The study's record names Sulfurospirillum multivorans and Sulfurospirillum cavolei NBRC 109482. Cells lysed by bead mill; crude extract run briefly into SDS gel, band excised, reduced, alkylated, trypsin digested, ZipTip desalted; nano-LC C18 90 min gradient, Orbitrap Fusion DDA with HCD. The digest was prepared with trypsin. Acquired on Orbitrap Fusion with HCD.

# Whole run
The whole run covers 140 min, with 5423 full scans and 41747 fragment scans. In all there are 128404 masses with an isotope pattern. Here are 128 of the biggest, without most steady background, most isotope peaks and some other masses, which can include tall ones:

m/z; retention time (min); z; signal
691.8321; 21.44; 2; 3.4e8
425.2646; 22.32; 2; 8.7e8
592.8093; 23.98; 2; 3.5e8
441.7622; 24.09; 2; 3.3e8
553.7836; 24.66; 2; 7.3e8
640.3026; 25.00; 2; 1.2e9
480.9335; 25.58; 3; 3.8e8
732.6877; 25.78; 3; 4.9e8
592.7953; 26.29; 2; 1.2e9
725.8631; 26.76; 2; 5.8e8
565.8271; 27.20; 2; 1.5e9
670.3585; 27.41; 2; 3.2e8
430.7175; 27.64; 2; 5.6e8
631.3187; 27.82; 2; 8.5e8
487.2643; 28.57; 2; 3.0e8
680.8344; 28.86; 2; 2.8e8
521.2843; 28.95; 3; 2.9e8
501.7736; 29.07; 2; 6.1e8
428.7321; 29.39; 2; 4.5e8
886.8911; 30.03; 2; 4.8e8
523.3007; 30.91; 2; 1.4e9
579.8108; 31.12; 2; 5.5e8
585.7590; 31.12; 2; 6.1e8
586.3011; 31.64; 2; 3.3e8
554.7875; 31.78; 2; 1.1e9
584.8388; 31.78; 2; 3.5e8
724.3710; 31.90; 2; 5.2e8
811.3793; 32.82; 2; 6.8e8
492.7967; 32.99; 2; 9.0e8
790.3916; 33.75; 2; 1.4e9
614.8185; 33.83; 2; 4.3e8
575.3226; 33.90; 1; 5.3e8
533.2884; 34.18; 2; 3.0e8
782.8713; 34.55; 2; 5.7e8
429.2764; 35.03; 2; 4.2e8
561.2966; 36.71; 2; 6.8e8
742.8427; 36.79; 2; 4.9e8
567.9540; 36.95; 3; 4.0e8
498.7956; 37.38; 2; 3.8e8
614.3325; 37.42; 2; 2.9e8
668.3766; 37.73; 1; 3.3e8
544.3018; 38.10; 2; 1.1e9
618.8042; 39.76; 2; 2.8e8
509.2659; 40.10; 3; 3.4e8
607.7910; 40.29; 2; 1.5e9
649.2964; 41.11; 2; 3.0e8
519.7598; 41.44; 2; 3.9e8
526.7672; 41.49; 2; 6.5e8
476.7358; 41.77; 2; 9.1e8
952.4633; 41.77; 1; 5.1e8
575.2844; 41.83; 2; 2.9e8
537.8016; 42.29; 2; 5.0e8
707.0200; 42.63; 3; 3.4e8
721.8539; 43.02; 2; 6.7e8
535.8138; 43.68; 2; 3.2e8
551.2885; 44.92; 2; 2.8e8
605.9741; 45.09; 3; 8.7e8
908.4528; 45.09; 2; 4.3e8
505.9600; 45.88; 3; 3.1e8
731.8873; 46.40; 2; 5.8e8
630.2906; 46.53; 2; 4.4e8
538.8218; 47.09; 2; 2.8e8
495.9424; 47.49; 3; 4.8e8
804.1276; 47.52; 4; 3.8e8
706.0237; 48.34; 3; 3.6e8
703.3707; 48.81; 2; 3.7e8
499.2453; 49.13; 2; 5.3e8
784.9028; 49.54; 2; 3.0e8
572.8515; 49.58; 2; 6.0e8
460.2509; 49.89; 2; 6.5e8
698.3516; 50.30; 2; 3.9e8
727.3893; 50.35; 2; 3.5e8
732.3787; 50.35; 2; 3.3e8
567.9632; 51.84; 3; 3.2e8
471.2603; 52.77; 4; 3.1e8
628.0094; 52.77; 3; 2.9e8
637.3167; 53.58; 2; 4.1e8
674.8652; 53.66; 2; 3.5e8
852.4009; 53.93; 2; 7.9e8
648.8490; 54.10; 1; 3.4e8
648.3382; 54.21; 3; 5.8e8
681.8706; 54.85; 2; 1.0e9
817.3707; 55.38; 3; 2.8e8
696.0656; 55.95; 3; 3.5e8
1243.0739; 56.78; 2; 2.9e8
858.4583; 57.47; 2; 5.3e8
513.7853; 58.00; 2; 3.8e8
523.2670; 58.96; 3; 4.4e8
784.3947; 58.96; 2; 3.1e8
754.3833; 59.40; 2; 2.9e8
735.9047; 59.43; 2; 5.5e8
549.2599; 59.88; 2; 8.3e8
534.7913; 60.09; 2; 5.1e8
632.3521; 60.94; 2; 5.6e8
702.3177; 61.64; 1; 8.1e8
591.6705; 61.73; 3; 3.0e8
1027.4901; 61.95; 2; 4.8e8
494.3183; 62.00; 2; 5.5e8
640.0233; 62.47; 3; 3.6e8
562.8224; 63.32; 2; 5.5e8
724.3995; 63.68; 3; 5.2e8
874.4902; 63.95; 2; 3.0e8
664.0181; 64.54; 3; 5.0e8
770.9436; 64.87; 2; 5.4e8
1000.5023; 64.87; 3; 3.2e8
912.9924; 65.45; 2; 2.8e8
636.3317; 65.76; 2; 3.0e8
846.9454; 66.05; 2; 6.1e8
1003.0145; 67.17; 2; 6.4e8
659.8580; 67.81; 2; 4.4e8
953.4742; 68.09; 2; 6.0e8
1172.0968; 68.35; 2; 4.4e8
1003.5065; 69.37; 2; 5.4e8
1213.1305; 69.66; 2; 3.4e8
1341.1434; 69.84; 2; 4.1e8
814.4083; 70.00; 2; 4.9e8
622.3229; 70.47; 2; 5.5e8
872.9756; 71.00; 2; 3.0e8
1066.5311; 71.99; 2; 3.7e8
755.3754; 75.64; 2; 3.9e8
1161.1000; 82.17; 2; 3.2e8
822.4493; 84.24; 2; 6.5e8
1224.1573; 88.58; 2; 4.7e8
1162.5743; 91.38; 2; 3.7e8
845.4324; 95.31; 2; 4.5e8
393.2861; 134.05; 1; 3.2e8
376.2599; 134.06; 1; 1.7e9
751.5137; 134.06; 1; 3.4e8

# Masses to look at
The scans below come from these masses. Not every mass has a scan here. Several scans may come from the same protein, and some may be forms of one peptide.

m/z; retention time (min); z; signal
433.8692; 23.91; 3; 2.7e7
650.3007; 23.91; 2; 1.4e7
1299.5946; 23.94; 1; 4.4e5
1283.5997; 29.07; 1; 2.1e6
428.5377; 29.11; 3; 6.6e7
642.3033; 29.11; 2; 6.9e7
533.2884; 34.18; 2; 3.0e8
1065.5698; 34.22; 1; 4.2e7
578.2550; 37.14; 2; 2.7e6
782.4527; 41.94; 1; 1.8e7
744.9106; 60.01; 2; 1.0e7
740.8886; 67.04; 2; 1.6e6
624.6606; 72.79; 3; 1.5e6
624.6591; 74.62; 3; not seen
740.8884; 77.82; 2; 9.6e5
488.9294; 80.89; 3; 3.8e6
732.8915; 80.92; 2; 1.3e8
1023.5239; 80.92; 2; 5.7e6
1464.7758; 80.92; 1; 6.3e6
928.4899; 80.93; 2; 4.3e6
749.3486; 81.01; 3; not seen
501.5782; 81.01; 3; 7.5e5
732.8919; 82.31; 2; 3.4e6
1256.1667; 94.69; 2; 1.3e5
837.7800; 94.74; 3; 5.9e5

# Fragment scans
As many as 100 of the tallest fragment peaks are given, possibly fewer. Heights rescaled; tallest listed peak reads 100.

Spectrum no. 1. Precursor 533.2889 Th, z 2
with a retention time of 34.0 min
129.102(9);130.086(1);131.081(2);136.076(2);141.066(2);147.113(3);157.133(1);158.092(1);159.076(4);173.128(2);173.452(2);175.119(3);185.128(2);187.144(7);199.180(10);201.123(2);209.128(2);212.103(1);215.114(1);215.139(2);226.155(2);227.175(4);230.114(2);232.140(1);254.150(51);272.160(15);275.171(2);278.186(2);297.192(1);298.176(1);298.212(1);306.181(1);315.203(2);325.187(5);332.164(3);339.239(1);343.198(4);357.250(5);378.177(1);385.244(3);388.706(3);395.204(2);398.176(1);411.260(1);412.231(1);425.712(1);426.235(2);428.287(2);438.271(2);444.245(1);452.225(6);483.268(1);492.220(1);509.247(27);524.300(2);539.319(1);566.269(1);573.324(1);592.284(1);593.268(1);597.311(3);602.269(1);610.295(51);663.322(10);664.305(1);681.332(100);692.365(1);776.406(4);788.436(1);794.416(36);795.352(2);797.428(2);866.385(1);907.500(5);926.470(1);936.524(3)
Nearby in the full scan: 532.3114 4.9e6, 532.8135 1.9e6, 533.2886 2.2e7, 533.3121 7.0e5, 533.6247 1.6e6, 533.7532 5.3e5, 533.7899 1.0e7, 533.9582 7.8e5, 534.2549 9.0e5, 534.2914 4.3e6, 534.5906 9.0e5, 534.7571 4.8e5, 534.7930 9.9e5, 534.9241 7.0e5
Fragment ions:
131.081: a2
136.076: immonium Y
141.066: b2-H2O
157.133: int(IA-CO)
158.092: y1-NH3
159.076: b2
175.119: y1
185.128: int(IA)
187.144: int(TL-CO)
199.180: int(LI-CO)
212.103: int(ATG-H2O)
215.114: y2-NH3
215.139: int(TL)
227.175: int(LI)
230.114: int(ATG)
232.140: y2
254.150: b3-H2O
272.160: b3
298.212: int(LIA)
332.164: y7-H2O++
343.198: int(IATG)
357.250: a4
378.177: y3-NH3
385.244: b4
388.706: y8-H2O++
395.204: y3
438.271: b5-H2O
452.225: y4
492.220: y5-NH3
509.247: y5
539.319: b6-H2O
592.284: y6-H2O
593.268: y6-NH3
610.295: y6
663.322: y7-H2O
664.305: y7-NH3
681.332: y7
776.406: y8-H2O
794.416: y8
907.500: y9
Candidate: GTLIATGGYGR, probability 0.99
From: Fumarate reductase flavoprotein subunit (frdA, A0AA86AJI6)

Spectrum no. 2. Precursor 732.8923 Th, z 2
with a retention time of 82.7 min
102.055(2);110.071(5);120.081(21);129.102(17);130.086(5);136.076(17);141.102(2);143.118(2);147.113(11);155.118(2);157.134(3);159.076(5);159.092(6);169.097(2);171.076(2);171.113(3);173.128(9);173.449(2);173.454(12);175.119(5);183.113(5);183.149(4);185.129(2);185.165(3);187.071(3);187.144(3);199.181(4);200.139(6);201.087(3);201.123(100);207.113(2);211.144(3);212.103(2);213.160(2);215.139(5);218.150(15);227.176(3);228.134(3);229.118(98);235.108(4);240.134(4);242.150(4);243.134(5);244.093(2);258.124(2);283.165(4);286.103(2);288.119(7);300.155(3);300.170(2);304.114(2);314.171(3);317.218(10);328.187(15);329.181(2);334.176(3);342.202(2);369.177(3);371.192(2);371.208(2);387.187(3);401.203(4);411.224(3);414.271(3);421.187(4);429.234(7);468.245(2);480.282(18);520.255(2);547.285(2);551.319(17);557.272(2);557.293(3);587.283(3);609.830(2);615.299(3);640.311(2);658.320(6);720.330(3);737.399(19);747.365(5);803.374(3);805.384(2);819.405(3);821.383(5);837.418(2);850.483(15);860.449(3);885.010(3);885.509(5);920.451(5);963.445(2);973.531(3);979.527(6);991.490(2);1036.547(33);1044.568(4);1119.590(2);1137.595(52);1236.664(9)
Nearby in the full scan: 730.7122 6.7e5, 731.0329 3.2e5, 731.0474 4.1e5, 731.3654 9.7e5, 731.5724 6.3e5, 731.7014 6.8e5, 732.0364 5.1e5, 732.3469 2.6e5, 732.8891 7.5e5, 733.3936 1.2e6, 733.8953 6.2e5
Fragment ions:
102.055: immonium E
129.102: y1-H2O
130.086: y1-NH3
136.076: immonium Y
143.118: int(VA-CO)
147.113: y1
159.076: int(TG)
159.092: immonium W
171.113: int(VA)
185.165: int(LV-CO)
187.071: int(GE)
200.139: y2-H2O
201.123: a2
207.113: int(AY-CO)
213.160: int(LV)
215.139: int(EL-CO)
218.150: y2
229.118: b2
235.108: int(AY)
243.134: int(EL)
258.124: int(WA)
288.119: int(TGE)
300.155: int(GEL)
300.170: int(LW)
317.218: y3
328.187: b3
334.176: int(AYV)
371.208: int(LWA)
387.187: int(VTGE)
401.203: int(TGEL)
411.224: b4-H2O
421.187: int(WAY)
429.234: b4
468.245: b5-H2O
480.282: y4
520.255: int(WAYV)
551.319: y5
609.830: y11-H2O++
615.299: b6
737.399: y6
850.483: y7
979.527: y8
1036.547: y9
1119.590: y10-H2O
1137.595: y10
1236.664: y11
Candidate: DLVTGELWAYVAK, probability 0.99
From: Fumarate reductase flavoprotein subunit (frdA, A0AA86AJI6)

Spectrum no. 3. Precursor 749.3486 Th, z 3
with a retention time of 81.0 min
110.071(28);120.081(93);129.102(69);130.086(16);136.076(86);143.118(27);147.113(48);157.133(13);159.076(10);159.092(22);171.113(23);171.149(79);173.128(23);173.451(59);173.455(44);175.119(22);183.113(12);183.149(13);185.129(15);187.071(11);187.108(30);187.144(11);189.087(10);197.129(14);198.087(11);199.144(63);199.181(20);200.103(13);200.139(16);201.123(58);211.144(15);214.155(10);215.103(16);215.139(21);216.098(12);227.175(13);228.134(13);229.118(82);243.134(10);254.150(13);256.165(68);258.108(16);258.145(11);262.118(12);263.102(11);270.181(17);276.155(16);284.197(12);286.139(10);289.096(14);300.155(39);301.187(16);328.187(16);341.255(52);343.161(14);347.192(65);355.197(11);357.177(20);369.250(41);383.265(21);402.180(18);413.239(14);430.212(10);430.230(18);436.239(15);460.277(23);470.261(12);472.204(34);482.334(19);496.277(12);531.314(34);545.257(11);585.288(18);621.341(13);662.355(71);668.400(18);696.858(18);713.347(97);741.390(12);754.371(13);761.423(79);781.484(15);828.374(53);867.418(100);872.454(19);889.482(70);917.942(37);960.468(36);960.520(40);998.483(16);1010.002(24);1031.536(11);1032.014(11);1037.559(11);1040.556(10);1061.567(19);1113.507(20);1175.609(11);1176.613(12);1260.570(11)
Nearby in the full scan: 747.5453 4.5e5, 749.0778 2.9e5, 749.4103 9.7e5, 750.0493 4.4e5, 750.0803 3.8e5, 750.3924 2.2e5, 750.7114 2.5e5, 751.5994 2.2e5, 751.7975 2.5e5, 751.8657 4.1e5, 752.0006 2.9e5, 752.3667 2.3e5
Fragment ions:
120.081: immonium F
129.102: y1-H2O
130.086: y1-NH3
147.113: y1
187.108: a2
215.103: b2
301.187: y3
343.161: b3
357.177: y7++
430.230: y4
472.204: b4
545.257: y5
585.288: b5
713.347: y7
828.374: y8
998.483: y10
1113.507: y11
1260.570: y12
Candidate: DVQEIC[+57.0215]QIFN[+0.9840]GIDPADEGPK, probability 0.90
From: Fumarate reductase flavoprotein subunit (frdA, A0AA86AJI6)

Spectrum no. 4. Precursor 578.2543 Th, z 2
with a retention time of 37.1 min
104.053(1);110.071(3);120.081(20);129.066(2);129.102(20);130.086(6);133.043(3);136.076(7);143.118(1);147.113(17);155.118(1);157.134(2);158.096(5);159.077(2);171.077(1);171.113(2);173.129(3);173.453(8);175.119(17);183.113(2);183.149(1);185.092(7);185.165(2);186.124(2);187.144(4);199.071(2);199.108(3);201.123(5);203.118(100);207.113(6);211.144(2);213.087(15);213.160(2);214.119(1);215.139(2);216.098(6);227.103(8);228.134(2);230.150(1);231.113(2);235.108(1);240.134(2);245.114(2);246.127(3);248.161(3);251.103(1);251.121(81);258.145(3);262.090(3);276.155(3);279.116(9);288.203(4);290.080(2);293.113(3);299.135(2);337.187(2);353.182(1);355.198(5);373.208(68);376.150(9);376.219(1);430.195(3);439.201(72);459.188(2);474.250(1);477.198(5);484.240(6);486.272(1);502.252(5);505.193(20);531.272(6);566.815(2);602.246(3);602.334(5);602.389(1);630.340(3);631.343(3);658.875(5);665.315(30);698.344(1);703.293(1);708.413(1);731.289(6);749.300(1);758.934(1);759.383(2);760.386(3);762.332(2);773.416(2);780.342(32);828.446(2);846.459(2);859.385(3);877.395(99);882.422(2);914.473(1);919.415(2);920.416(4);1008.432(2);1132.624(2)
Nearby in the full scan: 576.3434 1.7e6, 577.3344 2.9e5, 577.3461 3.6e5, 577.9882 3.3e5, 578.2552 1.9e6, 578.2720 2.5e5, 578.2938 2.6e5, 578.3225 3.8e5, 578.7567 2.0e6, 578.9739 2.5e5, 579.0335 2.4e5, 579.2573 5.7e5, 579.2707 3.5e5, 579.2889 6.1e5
Fragment ions:
104.053: immonium M
120.081: immonium F
129.102: y1-H2O
130.086: y1-NH3
136.076: immonium Y
147.113: y1
185.092: int(PD-CO)
199.108: int(EP-CO)
213.087: int(PD)
227.103: int(EP)
251.121: a2
258.145: y2-H2O
276.155: y2
279.116: b2
293.113: int(YE)
355.198: y3-H2O
373.208: y3
376.150: int(PDY)
430.195: y7-H2O++
439.201: y7++
484.240: y4-H2O
502.252: y4
505.193: int(PDYE)
602.246: int(PDYEP)
665.315: y5
731.289: int(PDYEPE)
762.332: y6-H2O
780.342: y6
859.385: y7-H2O
877.395: y7
1008.432: y8
Candidate: FMPDYEPEK, probability 0.99
From: Fumarate reductase flavoprotein subunit (frdA, A0AA86AJI6)

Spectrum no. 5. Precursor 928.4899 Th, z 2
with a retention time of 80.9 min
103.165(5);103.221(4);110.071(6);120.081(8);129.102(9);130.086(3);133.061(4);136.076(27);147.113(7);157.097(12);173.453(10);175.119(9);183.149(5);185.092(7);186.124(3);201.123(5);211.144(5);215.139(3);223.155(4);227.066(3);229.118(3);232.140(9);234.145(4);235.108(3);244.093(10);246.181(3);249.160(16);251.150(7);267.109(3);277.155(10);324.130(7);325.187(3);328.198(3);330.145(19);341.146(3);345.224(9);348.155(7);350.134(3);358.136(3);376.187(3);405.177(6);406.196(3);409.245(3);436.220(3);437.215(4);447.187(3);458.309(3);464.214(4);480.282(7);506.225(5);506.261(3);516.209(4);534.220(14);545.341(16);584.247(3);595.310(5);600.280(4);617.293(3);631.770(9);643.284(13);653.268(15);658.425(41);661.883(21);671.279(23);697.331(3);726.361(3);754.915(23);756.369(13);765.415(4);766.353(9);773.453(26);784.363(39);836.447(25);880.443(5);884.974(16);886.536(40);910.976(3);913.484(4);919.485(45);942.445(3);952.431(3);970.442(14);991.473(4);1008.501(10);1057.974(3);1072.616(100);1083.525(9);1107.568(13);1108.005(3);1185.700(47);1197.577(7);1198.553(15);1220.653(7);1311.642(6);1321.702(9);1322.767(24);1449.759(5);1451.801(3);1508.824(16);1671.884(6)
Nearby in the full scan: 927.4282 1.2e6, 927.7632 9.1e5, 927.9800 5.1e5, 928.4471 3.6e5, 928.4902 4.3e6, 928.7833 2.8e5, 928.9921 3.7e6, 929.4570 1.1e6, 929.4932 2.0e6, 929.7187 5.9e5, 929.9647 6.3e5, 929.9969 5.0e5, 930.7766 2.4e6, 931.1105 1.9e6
Fragment ions:
110.071: immonium H
136.076: immonium Y
157.097: a2
175.119: y1
185.092: b2
201.123: int(IS)
223.155: int(HL-CO)
229.118: int(LD)
232.140: y2
251.150: int(HL)
267.109: int(EH)
324.130: int(GEH)
328.198: y3-NH3
330.145: b3-H2O
345.224: y3
348.155: b3
350.134: int(YGE)
405.177: b4
437.215: int(GEHL)
447.187: int(PYGE)
458.309: y4
506.225: a5
516.209: b5-H2O
534.220: b5
545.341: y5
584.247: int(PYGEH)
643.284: a6
653.268: b6-H2O
658.425: y6
661.883: y11++
671.279: b6
697.331: int(PYGEHL)
754.915: y13++
756.369: a7
766.353: b7-H2O
773.453: y7
784.363: b7
836.447: y14++
884.974: y15++
886.536: y8
919.485: precursor-H2O++
942.445: a8
952.431: b8-H2O
970.442: b8
1072.616: y9
1083.525: b9
1185.700: y10
1198.553: b10
1311.642: b11
1322.767: y11
1451.801: y12
1508.824: y13
1671.884: y14
Candidate: SPYGEHLWLDISILGR, probability 0.99
From: Fumarate reductase flavoprotein subunit (frdA, A0AA86AJI6)
Likely also present: YLEGATLVQDAVDAYVK, 2+, precursor 927.98. Ions: y1 147.113, y2 246.181, b2 277.155, b3 406.196, y3 409.245, y4 480.282, y5 595.310, y7 765.415, y8 880.443, y9 1008.501, y10 1107.568, y11 1220.653, y12 1321.702, y14 1449.759

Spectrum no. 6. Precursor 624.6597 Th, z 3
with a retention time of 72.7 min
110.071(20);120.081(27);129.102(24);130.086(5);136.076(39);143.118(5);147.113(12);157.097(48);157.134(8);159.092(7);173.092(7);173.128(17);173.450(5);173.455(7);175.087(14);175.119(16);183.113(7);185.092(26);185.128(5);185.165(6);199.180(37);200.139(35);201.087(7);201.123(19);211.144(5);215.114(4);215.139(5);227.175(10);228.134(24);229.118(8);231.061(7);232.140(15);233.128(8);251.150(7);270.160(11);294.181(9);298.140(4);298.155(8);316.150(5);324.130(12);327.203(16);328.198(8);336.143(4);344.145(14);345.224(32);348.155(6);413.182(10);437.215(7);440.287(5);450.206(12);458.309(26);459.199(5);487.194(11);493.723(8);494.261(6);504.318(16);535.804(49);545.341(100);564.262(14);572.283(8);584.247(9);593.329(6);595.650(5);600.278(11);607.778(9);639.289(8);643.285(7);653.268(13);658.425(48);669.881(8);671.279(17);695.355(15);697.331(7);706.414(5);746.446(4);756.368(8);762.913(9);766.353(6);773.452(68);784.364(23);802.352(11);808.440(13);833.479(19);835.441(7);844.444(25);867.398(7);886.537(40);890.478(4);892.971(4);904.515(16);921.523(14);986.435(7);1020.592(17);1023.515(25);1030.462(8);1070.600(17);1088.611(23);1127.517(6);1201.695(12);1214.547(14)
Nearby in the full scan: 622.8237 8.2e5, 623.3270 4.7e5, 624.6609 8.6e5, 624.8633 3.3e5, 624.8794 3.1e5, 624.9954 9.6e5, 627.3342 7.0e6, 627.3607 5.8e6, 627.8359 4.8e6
Relative to scan 5, this peptide measures about 15.99 Da heavier. The peaks in common include that scan's y1, y2, y3, y4, y5, y6, y7 and y8. Moved by the same mass, divided by the ion's charge: that scan's b8 to 986.435, b10 to 1214.547, y9 to 1088.611, y10 to 1201.695, y11++ to 669.881.
Fragment ions:
110.071: immonium H
136.076: immonium Y
157.097: a2
159.092: immonium W
173.128: int(IS-CO)
175.119: y1
183.113: int(IS-H2O)
185.092: b2
199.180: int(IL-CO)
201.123: int(IS)
215.114: y2-NH3
227.175: int(IL)
229.118: int(LD)
232.140: y2
251.150: int(HL)
298.140: int(DIS-H2O)
316.150: int(DIS)
324.130: int(GEH)
328.198: y3-NH3
336.143: b6++
345.224: y3
348.155: b3
437.215: int(GEHL)
458.309: y4
487.194: int(YGEH)
493.723: b8++
535.804: y9-H2O++
545.341: y5
584.247: int(PYGEH)
595.650: y15+++
607.778: b10++
643.285: a6
653.268: b6-H2O
658.425: y6
669.881: y11++
671.279: b6
697.331: int(PYGEHL)
756.368: a7
762.913: y13++
766.353: b7-H2O
773.452: y7
784.364: b7
835.441: y14-H2O++
844.444: y14++
886.537: y8
892.971: y15++
986.435: b8
1070.600: y9-H2O
1088.611: y9
1201.695: y10
1214.547: b10
Candidate: SPYGEHLW[+15.9949]LDISILGR, probability 0.90
From: Fumarate reductase flavoprotein subunit (frdA, A0AA86AJI6)

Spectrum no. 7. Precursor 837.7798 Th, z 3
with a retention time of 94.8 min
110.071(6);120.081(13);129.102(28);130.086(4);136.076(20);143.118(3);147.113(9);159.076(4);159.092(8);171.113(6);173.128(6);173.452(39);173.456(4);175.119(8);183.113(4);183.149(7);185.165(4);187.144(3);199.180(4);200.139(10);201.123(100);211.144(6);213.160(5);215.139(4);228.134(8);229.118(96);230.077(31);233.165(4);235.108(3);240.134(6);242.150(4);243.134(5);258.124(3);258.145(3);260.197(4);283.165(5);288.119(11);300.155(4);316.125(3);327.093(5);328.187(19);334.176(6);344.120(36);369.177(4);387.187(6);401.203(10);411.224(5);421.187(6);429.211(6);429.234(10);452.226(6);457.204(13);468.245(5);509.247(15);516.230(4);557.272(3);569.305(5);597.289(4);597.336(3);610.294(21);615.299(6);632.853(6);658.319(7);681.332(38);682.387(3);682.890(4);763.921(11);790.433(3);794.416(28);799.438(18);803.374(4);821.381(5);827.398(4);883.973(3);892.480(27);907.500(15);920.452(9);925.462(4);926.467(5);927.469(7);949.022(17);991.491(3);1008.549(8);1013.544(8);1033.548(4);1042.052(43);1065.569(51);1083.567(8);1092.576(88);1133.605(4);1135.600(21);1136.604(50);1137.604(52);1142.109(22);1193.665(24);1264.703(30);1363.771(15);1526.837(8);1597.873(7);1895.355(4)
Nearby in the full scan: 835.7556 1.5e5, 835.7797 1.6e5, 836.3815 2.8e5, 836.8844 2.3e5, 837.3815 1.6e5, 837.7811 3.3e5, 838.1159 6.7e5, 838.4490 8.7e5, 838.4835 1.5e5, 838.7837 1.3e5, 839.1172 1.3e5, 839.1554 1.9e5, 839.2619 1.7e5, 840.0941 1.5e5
Against scan 2, this peptide measures about 1046.55 Da heavier. Recurring here: scan 2's b2, b3, b4 and b6. Shifted by that mass: that scan's y1 to 1193.665 (y12 here), y2 to 1264.703 (y13 here), y3 to 1363.771 (y14 here), y4 to 1526.837 (y15 here), y5 to 1597.873 (y16 here).
Fragment ions:
136.076: immonium Y
143.118: int(VA-CO)
159.076: int(TG)
159.092: immonium W
171.113: int(VA)
175.119: y1
185.165: int(LV-CO)
187.144: int(TL-CO)
200.139: int(AK)
201.123: a2
213.160: int(LV)
215.139: int(TL)
229.118: b2
235.108: int(AY)
240.134: int(VTG-H2O)
243.134: int(EL)
258.124: int(WA)
258.145: int(VTG)
288.119: int(TGE)
300.155: int(GEL)
328.187: b3
334.176: int(AYV)
387.187: int(VTGE)
401.203: int(TGEL)
411.224: b4-H2O
421.187: int(WAY)
429.211: int(ELW)
429.234: b4
452.226: y4
468.245: b5-H2O
509.247: y5
597.289: b6-H2O
597.336: y12++
610.294: y6
615.299: b6
632.853: y13++
681.332: y7
682.387: y14++
682.890: y14++ M+1
763.921: y15++
790.433: y16-H2O++
794.416: y8
799.438: y16++
883.973: y17-NH3++
892.480: y17++
907.500: y9
949.022: y18++
1008.549: y10
1013.544: y19++
1033.548: y20-NH3++
1042.052: y20++
1065.569: y11
1083.567: y21-H2O++
1092.576: y21++
1133.605: y22-NH3++
1142.109: y22++
1193.665: y12
1264.703: y13
1363.771: y14
1526.837: y15
1597.873: y16
Candidate: DLVTGELWAYVAKGTLIATGGYGR, probability 0.99
From: Fumarate reductase flavoprotein subunit (frdA, A0AA86AJI6)

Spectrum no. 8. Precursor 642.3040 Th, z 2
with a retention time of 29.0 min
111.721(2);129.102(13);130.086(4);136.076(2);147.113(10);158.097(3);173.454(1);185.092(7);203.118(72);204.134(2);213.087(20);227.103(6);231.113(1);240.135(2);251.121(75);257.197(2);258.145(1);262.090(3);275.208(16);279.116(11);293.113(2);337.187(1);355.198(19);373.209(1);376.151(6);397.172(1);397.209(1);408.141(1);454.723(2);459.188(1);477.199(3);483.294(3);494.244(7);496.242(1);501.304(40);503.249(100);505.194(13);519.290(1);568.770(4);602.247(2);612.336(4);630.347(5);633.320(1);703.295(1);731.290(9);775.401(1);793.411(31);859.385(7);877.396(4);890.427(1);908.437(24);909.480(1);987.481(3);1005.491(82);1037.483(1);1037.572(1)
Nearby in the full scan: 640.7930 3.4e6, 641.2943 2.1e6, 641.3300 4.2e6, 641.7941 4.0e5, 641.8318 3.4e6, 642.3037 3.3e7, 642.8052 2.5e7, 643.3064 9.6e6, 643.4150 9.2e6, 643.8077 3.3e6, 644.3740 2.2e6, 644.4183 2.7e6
Compared with scan 4, the neutral mass is about 128.10 Da heavier. Recurring here: scan 4's b2 and y1. Shifted by that mass: scan 4's y3 to 501.304 (y4 here), y4 to 630.347 (y5 here), y5 to 793.411 (y6 here), y6 to 908.437 (y7 here), y7 to 1005.491 (y8 here).
Fragment ions:
129.102: y1-H2O
130.086: y1-NH3
136.076: immonium Y
147.113: y1
185.092: int(PD-CO)
213.087: int(PD)
227.103: int(EP)
240.135: int(EK-H2O)
251.121: a2
257.197: y2-H2O
258.145: int(EK)
275.208: y2
279.116: b2
293.113: int(YE)
337.187: int(PEK-H2O)
355.198: int(PEK)
376.151: int(PDY)
397.209: y6++
408.141: int(DYE)
454.723: y7++
483.294: y4-H2O
494.244: y8-H2O++
501.304: y4
503.249: y8++
505.194: int(PDYE)
568.770: y9++
602.247: int(PDYEP)
612.336: y5-H2O
630.347: y5
731.290: int(PDYEPE)
775.401: y6-H2O
793.411: y6
890.427: y7-H2O
908.437: y7
987.481: y8-H2O
1005.491: y8
Candidate: FMPDYEPEKK, probability 0.99
From: Fumarate reductase flavoprotein subunit (frdA, A0AA86AJI6)

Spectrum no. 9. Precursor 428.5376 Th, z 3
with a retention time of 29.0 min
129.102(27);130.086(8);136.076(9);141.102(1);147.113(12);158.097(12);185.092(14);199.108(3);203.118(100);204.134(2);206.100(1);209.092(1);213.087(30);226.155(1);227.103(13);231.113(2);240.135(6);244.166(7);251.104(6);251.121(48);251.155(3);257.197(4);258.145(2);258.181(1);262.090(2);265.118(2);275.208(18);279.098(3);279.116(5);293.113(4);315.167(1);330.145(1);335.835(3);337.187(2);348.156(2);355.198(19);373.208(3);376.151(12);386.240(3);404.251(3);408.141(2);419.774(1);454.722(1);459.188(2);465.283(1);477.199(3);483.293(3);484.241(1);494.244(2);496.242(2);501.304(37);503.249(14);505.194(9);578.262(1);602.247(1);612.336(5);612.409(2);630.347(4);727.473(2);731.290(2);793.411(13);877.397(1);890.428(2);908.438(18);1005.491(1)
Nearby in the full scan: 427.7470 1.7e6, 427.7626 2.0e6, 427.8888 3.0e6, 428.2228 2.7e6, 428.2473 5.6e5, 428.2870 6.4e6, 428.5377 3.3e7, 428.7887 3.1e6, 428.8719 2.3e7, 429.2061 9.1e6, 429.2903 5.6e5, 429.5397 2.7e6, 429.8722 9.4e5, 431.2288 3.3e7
Same neutral mass as scan 8, at another charge and at about the same time. Shared peaks include that scan's y2, y4, y5, y6, y7, y7++, y8 and y8++.
Fragment ions:
129.102: y1-H2O
130.086: y1-NH3
136.076: immonium Y
147.113: y1
251.121: a2
251.155: y4++
257.197: y2-H2O
258.181: y2-NH3
275.208: y2
279.116: b2
335.835: y8+++
337.187: int(PEK-H2O)
355.198: int(PEK)
376.151: int(PDY)
386.240: y3-H2O
404.251: y3
408.141: int(DYE)
454.722: y7++
483.293: y4-H2O
484.241: int(EPEK)
494.244: y8-H2O++
501.304: y4
503.249: y8++
505.194: int(PDYE)
602.247: int(PDYEP)
612.336: y5-H2O
630.347: y5
731.290: int(PDYEPE)
793.411: y6
890.428: y7-H2O
908.438: y7
1005.491: y8
Candidate: FMPDYEPEKK, probability 0.99
From: Fumarate reductase flavoprotein subunit (frdA, A0AA86AJI6)

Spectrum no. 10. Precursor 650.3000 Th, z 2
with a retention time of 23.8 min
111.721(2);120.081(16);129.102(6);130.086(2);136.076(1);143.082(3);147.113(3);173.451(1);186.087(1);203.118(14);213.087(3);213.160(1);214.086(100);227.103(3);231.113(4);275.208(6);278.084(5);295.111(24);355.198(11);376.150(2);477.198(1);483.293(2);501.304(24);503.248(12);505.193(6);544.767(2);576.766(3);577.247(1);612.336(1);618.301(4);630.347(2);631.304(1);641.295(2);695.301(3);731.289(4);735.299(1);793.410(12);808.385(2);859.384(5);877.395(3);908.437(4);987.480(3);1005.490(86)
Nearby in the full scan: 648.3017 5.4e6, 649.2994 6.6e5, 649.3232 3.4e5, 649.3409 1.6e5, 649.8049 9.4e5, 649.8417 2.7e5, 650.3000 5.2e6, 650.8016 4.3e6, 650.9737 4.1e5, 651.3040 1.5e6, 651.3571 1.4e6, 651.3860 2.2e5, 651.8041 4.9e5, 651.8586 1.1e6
Against scan 8, the neutral mass is about 15.99 Da heavier. Recurring here: that scan's y1, y2, y4, y5, y6, y7, y8 and y8++. Shifted by that mass, divided by the ion's charge: that scan's b2 to 295.111, y9++ to 576.766.
Fragment ions:
120.081: immonium F
129.102: y1-H2O
130.086: y1-NH3
136.076: immonium Y
147.113: y1
213.087: int(PD)
227.103: int(EP)
231.113: b2-CH4SO
275.208: y2
295.111: b2
355.198: int(PEK)
376.150: int(PDY)
483.293: y4-H2O
501.304: y4
503.248: y8++
505.193: int(PDYE)
544.767: y9-CH4SO++
576.766: y9++
577.247: b9++
612.336: y5-H2O
618.301: precursor-CH4SO++
630.347: y5
641.295: precursor-H2O++
731.289: int(PDYEPE)
735.299: b6-CH4SO
793.410: y6
908.437: y7
987.480: y8-H2O
1005.490: y8
Candidate: FM[+15.9949]PDYEPEKK, probability 0.99
From: Fumarate reductase flavoprotein subunit (frdA, A0AA86AJI6)

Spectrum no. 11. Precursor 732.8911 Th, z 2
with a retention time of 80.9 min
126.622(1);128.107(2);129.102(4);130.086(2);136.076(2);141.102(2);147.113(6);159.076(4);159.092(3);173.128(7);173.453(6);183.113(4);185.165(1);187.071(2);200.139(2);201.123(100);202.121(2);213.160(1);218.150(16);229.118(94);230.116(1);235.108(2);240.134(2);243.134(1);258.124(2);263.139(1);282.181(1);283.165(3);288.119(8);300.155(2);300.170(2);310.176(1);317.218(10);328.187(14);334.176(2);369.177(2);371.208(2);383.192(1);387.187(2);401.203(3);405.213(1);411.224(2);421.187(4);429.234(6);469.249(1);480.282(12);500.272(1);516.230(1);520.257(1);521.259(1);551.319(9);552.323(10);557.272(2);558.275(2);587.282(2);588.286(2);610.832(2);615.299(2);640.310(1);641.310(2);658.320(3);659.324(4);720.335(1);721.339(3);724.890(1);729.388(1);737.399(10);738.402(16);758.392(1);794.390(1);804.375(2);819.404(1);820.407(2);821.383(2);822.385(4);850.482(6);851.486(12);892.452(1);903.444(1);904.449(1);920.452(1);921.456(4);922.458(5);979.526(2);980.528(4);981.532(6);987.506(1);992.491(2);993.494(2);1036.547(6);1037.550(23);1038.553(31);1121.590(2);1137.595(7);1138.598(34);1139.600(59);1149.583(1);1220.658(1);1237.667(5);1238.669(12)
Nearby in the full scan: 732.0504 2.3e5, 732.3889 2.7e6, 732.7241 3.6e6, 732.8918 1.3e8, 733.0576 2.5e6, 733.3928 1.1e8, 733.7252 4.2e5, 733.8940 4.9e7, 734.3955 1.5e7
The same precursor as scan 2, but 2 min earlier. Recurring here: that scan's y3, y4, y5, y6, y7, y8, y9 and y10.
Fragment ions:
129.102: y1-H2O
130.086: y1-NH3
136.076: immonium Y
147.113: y1
159.076: int(TG)
159.092: immonium W
185.165: int(LV-CO)
187.071: int(GE)
200.139: y2-H2O
201.123: a2
213.160: int(LV)
218.150: y2
229.118: b2
235.108: int(AY)
243.134: int(EL)
258.124: int(WA)
263.139: int(YV)
288.119: int(TGE)
300.155: int(GEL)
300.170: int(LW)
310.176: b3-H2O
317.218: y3
328.187: b3
334.176: int(AYV)
371.208: int(LWA)
387.187: int(VTGE)
401.203: int(TGEL)
405.213: int(AYVA)
411.224: b4-H2O
421.187: int(WAY)
429.234: b4
480.282: y4
520.257: int(WAYV)
551.319: y5
615.299: b6
737.399: y6
850.482: y7
979.526: y8
1036.547: y9
1137.595: y10
Candidate: DLVTGELWAYVAK, probability 0.99
From: Fumarate reductase flavoprotein subunit (frdA, A0AA86AJI6)

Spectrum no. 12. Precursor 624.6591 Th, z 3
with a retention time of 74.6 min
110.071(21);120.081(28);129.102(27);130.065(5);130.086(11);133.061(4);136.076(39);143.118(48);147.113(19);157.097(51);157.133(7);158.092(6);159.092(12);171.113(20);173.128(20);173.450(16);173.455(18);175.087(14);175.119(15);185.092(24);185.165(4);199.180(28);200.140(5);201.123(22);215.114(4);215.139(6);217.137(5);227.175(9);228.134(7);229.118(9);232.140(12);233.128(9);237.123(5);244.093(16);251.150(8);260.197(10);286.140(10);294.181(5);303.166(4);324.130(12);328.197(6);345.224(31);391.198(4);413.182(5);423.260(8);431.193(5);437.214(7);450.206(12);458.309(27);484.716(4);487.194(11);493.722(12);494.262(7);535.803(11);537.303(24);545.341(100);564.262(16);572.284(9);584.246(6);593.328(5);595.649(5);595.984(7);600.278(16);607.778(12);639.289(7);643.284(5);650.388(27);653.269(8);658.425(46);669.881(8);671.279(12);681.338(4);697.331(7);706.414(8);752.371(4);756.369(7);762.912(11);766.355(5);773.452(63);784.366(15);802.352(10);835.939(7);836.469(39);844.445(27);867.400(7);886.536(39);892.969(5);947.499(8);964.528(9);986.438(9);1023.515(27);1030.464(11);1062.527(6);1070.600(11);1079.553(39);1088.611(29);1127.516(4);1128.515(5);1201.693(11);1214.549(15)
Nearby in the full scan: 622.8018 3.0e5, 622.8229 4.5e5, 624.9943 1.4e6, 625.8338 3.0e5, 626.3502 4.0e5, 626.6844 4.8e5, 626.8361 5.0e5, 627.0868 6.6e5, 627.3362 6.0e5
The same precursor as scan 6, but 2 min later. Shared peaks include that scan's y8, y9, y10, y11++, y13++, y14++, y15++ and y15+++.
Fragment ions:
110.071: immonium H
136.076: immonium Y
143.118: int(LG-CO)
157.097: a2
158.092: y1-NH3
159.092: immonium W
171.113: int(LG)
173.128: int(IS-CO)
175.119: y1
185.092: b2
199.180: int(IL-CO)
201.123: int(IS)
215.114: y2-NH3
227.175: int(IL)
229.118: int(LD)
232.140: y2
251.150: int(HL)
324.130: int(GEH)
328.197: y3-NH3
345.224: y3
431.193: int(W[+15.9949]LD)
437.214: int(GEHL)
458.309: y4
484.716: b8-H2O++
487.194: int(YGEH)
493.722: b8++
535.803: y9-H2O++
545.341: y5
584.246: int(PYGEH)
595.649: y15+++
595.984: y15+++ M+1
607.778: b10++
643.284: a6
653.269: b6-H2O
658.425: y6
669.881: y11++
671.279: b6
697.331: int(PYGEHL)
756.369: a7
762.912: y13++
766.355: b7-H2O
773.452: y7
784.366: b7
835.939: y14-NH3++
844.445: y14++
886.536: y8
892.969: y15++
986.438: b8
1070.600: y9-H2O
1088.611: y9
1201.693: y10
1214.549: b10
Candidate: SPYGEHLW[+15.9949]LDISILGR, probability 0.90
From: Fumarate reductase flavoprotein subunit (frdA, A0AA86AJI6)

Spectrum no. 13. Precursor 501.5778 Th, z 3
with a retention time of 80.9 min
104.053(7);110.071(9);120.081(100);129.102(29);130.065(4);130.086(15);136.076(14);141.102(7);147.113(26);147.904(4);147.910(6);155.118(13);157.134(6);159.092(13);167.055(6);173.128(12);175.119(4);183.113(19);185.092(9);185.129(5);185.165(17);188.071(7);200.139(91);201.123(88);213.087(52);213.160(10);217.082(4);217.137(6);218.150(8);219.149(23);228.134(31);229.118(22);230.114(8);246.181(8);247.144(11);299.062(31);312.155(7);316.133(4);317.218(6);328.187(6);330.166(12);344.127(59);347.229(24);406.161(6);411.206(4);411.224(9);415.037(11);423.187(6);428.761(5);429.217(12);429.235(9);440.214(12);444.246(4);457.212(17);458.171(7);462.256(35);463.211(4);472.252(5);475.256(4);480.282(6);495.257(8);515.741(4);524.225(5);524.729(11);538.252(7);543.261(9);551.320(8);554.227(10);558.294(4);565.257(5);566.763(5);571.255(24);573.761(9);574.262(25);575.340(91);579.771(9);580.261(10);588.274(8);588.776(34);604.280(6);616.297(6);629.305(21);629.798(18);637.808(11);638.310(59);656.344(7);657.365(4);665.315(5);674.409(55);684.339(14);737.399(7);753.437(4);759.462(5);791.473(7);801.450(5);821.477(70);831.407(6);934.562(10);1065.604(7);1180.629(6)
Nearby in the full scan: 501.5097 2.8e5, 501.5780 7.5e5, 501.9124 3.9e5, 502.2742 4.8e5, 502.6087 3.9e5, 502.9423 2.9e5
Against scan 2, this peptide measures about 37.94 Da heavier. Shared peaks include scan 2's b3, b4, y1, y2, y3, y4, y5 and y6.
Fragment ions:
129.102: y1-H2O
130.086: y1-NH3
136.076: immonium Y
147.113: y1
159.092: immonium W
200.139: y2-H2O
201.123: a2
218.150: y2
229.118: b2
317.218: y3
328.187: b3
411.224: b4-H2O
429.235: b4
480.282: y4
551.320: y5
588.274: y10++
637.808: y11++
737.399: y6
Candidate: DLVTGELWAYVAK and a calcium ion in place of two protons (+37.947 Da), position not fixed by the fragments, probability 0.75
From: Fumarate reductase flavoprotein subunit (frdA, A0AA86AJI6), if the peptide is right

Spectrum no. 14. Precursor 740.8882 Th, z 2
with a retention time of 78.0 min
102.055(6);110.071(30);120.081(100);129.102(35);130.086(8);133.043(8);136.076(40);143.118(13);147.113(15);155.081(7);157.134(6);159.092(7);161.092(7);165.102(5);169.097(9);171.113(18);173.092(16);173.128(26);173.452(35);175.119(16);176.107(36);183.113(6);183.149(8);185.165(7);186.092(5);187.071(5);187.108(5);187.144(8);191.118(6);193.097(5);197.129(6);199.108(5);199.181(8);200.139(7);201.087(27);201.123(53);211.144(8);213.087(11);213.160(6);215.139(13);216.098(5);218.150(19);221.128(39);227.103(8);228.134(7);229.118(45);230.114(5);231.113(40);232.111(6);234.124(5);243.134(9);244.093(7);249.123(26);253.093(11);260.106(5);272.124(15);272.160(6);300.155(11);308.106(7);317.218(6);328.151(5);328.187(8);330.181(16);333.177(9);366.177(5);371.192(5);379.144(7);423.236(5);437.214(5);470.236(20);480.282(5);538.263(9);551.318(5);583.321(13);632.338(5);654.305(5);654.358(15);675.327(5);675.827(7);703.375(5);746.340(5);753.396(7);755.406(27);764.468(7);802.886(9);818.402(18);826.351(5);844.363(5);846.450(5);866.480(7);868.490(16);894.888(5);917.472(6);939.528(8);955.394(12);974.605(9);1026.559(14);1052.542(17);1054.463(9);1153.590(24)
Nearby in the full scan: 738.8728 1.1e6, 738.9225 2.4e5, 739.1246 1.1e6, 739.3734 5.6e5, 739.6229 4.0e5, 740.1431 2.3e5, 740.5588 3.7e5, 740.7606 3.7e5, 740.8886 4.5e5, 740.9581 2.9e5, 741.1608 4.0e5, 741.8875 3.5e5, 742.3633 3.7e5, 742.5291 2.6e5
Against scan 2, this peptide measures about 15.99 Da heavier. The peaks in common include that scan's b2, b3, y1, y2, y3, y4 and y5. Shifted by that mass: that scan's y6 to 753.396, y7 to 866.480, y9 to 1052.542, y10 to 1153.590.
Fragment ions:
102.055: immonium E
129.102: y1-H2O
130.086: y1-NH3
136.076: immonium Y
147.113: y1
159.092: immonium W
200.139: y2-H2O
201.123: a2
218.150: y2
229.118: b2
300.155: int(GEL)
317.218: y3
328.187: b3
480.282: y4
551.318: y5
753.396: y6
866.480: y7
1052.542: y9
1153.590: y10
Candidate: DLVTGELW[+15.9949]AYVAK, probability 0.90
From: Fumarate reductase flavoprotein subunit (frdA, A0AA86AJI6)

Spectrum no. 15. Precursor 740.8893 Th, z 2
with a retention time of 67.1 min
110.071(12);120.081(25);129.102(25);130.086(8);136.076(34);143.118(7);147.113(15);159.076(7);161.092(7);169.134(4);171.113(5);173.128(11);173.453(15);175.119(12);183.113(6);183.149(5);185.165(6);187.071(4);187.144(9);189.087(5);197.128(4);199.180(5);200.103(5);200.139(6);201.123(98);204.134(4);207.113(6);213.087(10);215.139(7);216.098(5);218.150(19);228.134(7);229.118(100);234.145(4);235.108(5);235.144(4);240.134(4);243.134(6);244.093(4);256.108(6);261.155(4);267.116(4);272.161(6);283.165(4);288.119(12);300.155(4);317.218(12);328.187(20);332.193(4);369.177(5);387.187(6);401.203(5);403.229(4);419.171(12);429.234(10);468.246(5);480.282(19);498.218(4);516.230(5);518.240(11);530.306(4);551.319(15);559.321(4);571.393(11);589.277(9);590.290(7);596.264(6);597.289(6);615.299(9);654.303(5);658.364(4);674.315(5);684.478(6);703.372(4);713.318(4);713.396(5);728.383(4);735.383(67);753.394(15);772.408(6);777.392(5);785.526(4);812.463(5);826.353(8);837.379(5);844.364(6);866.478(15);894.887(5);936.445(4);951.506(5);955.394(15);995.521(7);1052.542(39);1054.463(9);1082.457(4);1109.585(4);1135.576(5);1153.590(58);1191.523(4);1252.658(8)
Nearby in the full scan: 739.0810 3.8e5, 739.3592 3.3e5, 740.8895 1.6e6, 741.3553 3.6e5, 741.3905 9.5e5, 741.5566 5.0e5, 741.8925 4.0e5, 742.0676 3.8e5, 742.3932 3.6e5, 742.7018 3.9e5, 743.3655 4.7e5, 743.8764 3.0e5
The same precursor as scan 14, but 11 min earlier. The peaks in common include scan 14's y2, y3, y4, y5, y6, y7, y9 and y10.
Fragment ions:
129.102: y1-H2O
130.086: y1-NH3
136.076: immonium Y
143.118: int(VA-CO)
147.113: y1
159.076: int(TG)
171.113: int(VA)
187.071: int(GE)
200.139: y2-H2O
201.123: a2
207.113: int(AY-CO)
215.139: int(EL-CO)
218.150: y2
229.118: b2
235.108: int(AY)
243.134: int(EL)
288.119: int(TGE)
300.155: int(GEL)
317.218: y3
328.187: b3
387.187: int(VTGE)
401.203: int(TGEL)
429.234: b4
468.246: b5-H2O
480.282: y4
551.319: y5
597.289: b6-H2O
615.299: b6
728.383: b7
753.394: y6
866.478: y7
995.521: y8
1052.542: y9
1135.576: y10-H2O
1153.590: y10
1252.658: y11
Candidate: DLVTGELW[+15.9949]AYVAK, probability 0.90
From: Fumarate reductase flavoprotein subunit (frdA, A0AA86AJI6)

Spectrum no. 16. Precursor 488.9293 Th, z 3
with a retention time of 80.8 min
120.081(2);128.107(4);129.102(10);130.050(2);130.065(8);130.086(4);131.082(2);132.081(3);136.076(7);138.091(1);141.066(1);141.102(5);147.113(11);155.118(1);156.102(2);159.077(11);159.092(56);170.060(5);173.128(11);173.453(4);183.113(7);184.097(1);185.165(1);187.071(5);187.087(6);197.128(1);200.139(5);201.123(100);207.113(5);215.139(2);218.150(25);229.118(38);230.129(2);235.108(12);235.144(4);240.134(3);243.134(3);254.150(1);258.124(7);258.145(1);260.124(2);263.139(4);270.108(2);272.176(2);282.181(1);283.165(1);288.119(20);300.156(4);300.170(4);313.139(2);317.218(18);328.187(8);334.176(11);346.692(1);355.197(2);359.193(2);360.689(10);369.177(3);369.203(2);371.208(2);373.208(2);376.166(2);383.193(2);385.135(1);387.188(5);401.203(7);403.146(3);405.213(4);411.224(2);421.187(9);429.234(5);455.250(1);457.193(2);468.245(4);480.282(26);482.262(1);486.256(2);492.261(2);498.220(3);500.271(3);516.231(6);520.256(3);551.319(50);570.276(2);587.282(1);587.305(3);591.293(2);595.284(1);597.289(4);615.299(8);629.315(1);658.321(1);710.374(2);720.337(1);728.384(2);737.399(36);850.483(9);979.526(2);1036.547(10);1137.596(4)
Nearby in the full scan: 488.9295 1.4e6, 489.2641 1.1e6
Same neutral mass as scan 11, at another charge and at about the same time. Shared peaks include scan 11's y3, y4, y5, y6, y7, y8, y9 and y10.
Fragment ions:
129.102: y1-H2O
130.086: y1-NH3
131.082: int(TG-CO)
136.076: immonium Y
141.066: int(TG-H2O)
147.113: y1
159.077: int(TG)
159.092: immonium W
187.071: int(GE)
200.139: y2-H2O
201.123: a2
207.113: int(AY-CO)
215.139: int(EL-CO)
218.150: y2
229.118: b2
230.129: int(WA-CO)
235.108: int(AY)
235.144: int(YV-CO)
240.134: int(VTG-H2O)
243.134: int(EL)
258.124: int(WA)
258.145: int(VTG)
263.139: int(YV)
270.108: int(TGE-H2O)
272.176: int(LW-CO)
288.119: int(TGE)
300.156: int(GEL)
300.170: int(LW)
317.218: y3
328.187: b3
334.176: int(AYV)
360.689: y6-NH3++
369.203: y6++
371.208: int(LWA)
387.188: int(VTGE)
401.203: int(TGEL)
405.213: int(AYVA)
411.224: b4-H2O
421.187: int(WAY)
429.234: b4
468.245: b5-H2O
480.282: y4
486.256: b5
520.256: int(WAYV)
551.319: y5
587.305: a6
597.289: b6-H2O
615.299: b6
710.374: b7-H2O
728.384: b7
737.399: y6
850.483: y7
979.526: y8
1036.547: y9
1137.596: y10
Candidate: DLVTGELWAYVAK, probability 0.99
From: Fumarate reductase flavoprotein subunit (frdA, A0AA86AJI6)

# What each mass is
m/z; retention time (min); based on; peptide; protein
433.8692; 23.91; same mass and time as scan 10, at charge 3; FM[+15.9949]PDYEPEKK; frdA
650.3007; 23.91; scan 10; FM[+15.9949]PDYEPEKK; frdA
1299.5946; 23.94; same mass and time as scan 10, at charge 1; FM[+15.9949]PDYEPEKK; frdA
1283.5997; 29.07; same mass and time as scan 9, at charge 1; FMPDYEPEKK; frdA
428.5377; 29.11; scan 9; FMPDYEPEKK; frdA
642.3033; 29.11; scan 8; FMPDYEPEKK; frdA
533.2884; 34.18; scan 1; GTLIATGGYGR; frdA
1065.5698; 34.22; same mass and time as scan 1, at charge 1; GTLIATGGYGR; frdA
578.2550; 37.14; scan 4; FMPDYEPEK; frdA
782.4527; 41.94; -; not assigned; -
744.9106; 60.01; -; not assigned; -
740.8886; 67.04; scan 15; DLVTGELW[+15.9949]AYVAK; frdA
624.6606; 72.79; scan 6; SPYGEHLW[+15.9949]LDISILGR; frdA
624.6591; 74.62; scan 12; SPYGEHLW[+15.9949]LDISILGR; frdA
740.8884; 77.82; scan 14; DLVTGELW[+15.9949]AYVAK; frdA
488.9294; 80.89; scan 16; DLVTGELWAYVAK; frdA
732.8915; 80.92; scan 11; DLVTGELWAYVAK; frdA
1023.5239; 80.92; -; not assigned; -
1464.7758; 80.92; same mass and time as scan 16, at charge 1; DLVTGELWAYVAK; frdA
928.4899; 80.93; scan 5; SPYGEHLWLDISILGR; frdA
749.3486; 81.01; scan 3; DVQEIC[+57.0215]QIFN[+0.9840]GIDPADEGPK; frdA
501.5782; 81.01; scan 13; DLVTGELWAYVAK, carrying a calcium ion in place of two protons (+37.947 Da) at an undetermined site (uncertain); frdA, if the peptide is right
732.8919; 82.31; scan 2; DLVTGELWAYVAK; frdA
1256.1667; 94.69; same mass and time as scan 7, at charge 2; DLVTGELWAYVAKGTLIATGGYGR; frdA
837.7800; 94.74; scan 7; DLVTGELWAYVAKGTLIATGGYGR; frdA

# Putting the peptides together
- Scans 1, 2, 3, 4, 5, 6, 7, 8, 9, 10, 11, 12, 14, 15 and 16: 7 peptides of Fumarate reductase flavoprotein subunit (frdA, A0AA86AJI6). These scans cover residues 198-221, 287-296, 320-335 and 344-363 of its 661 residues. Scan 13 may belong here too.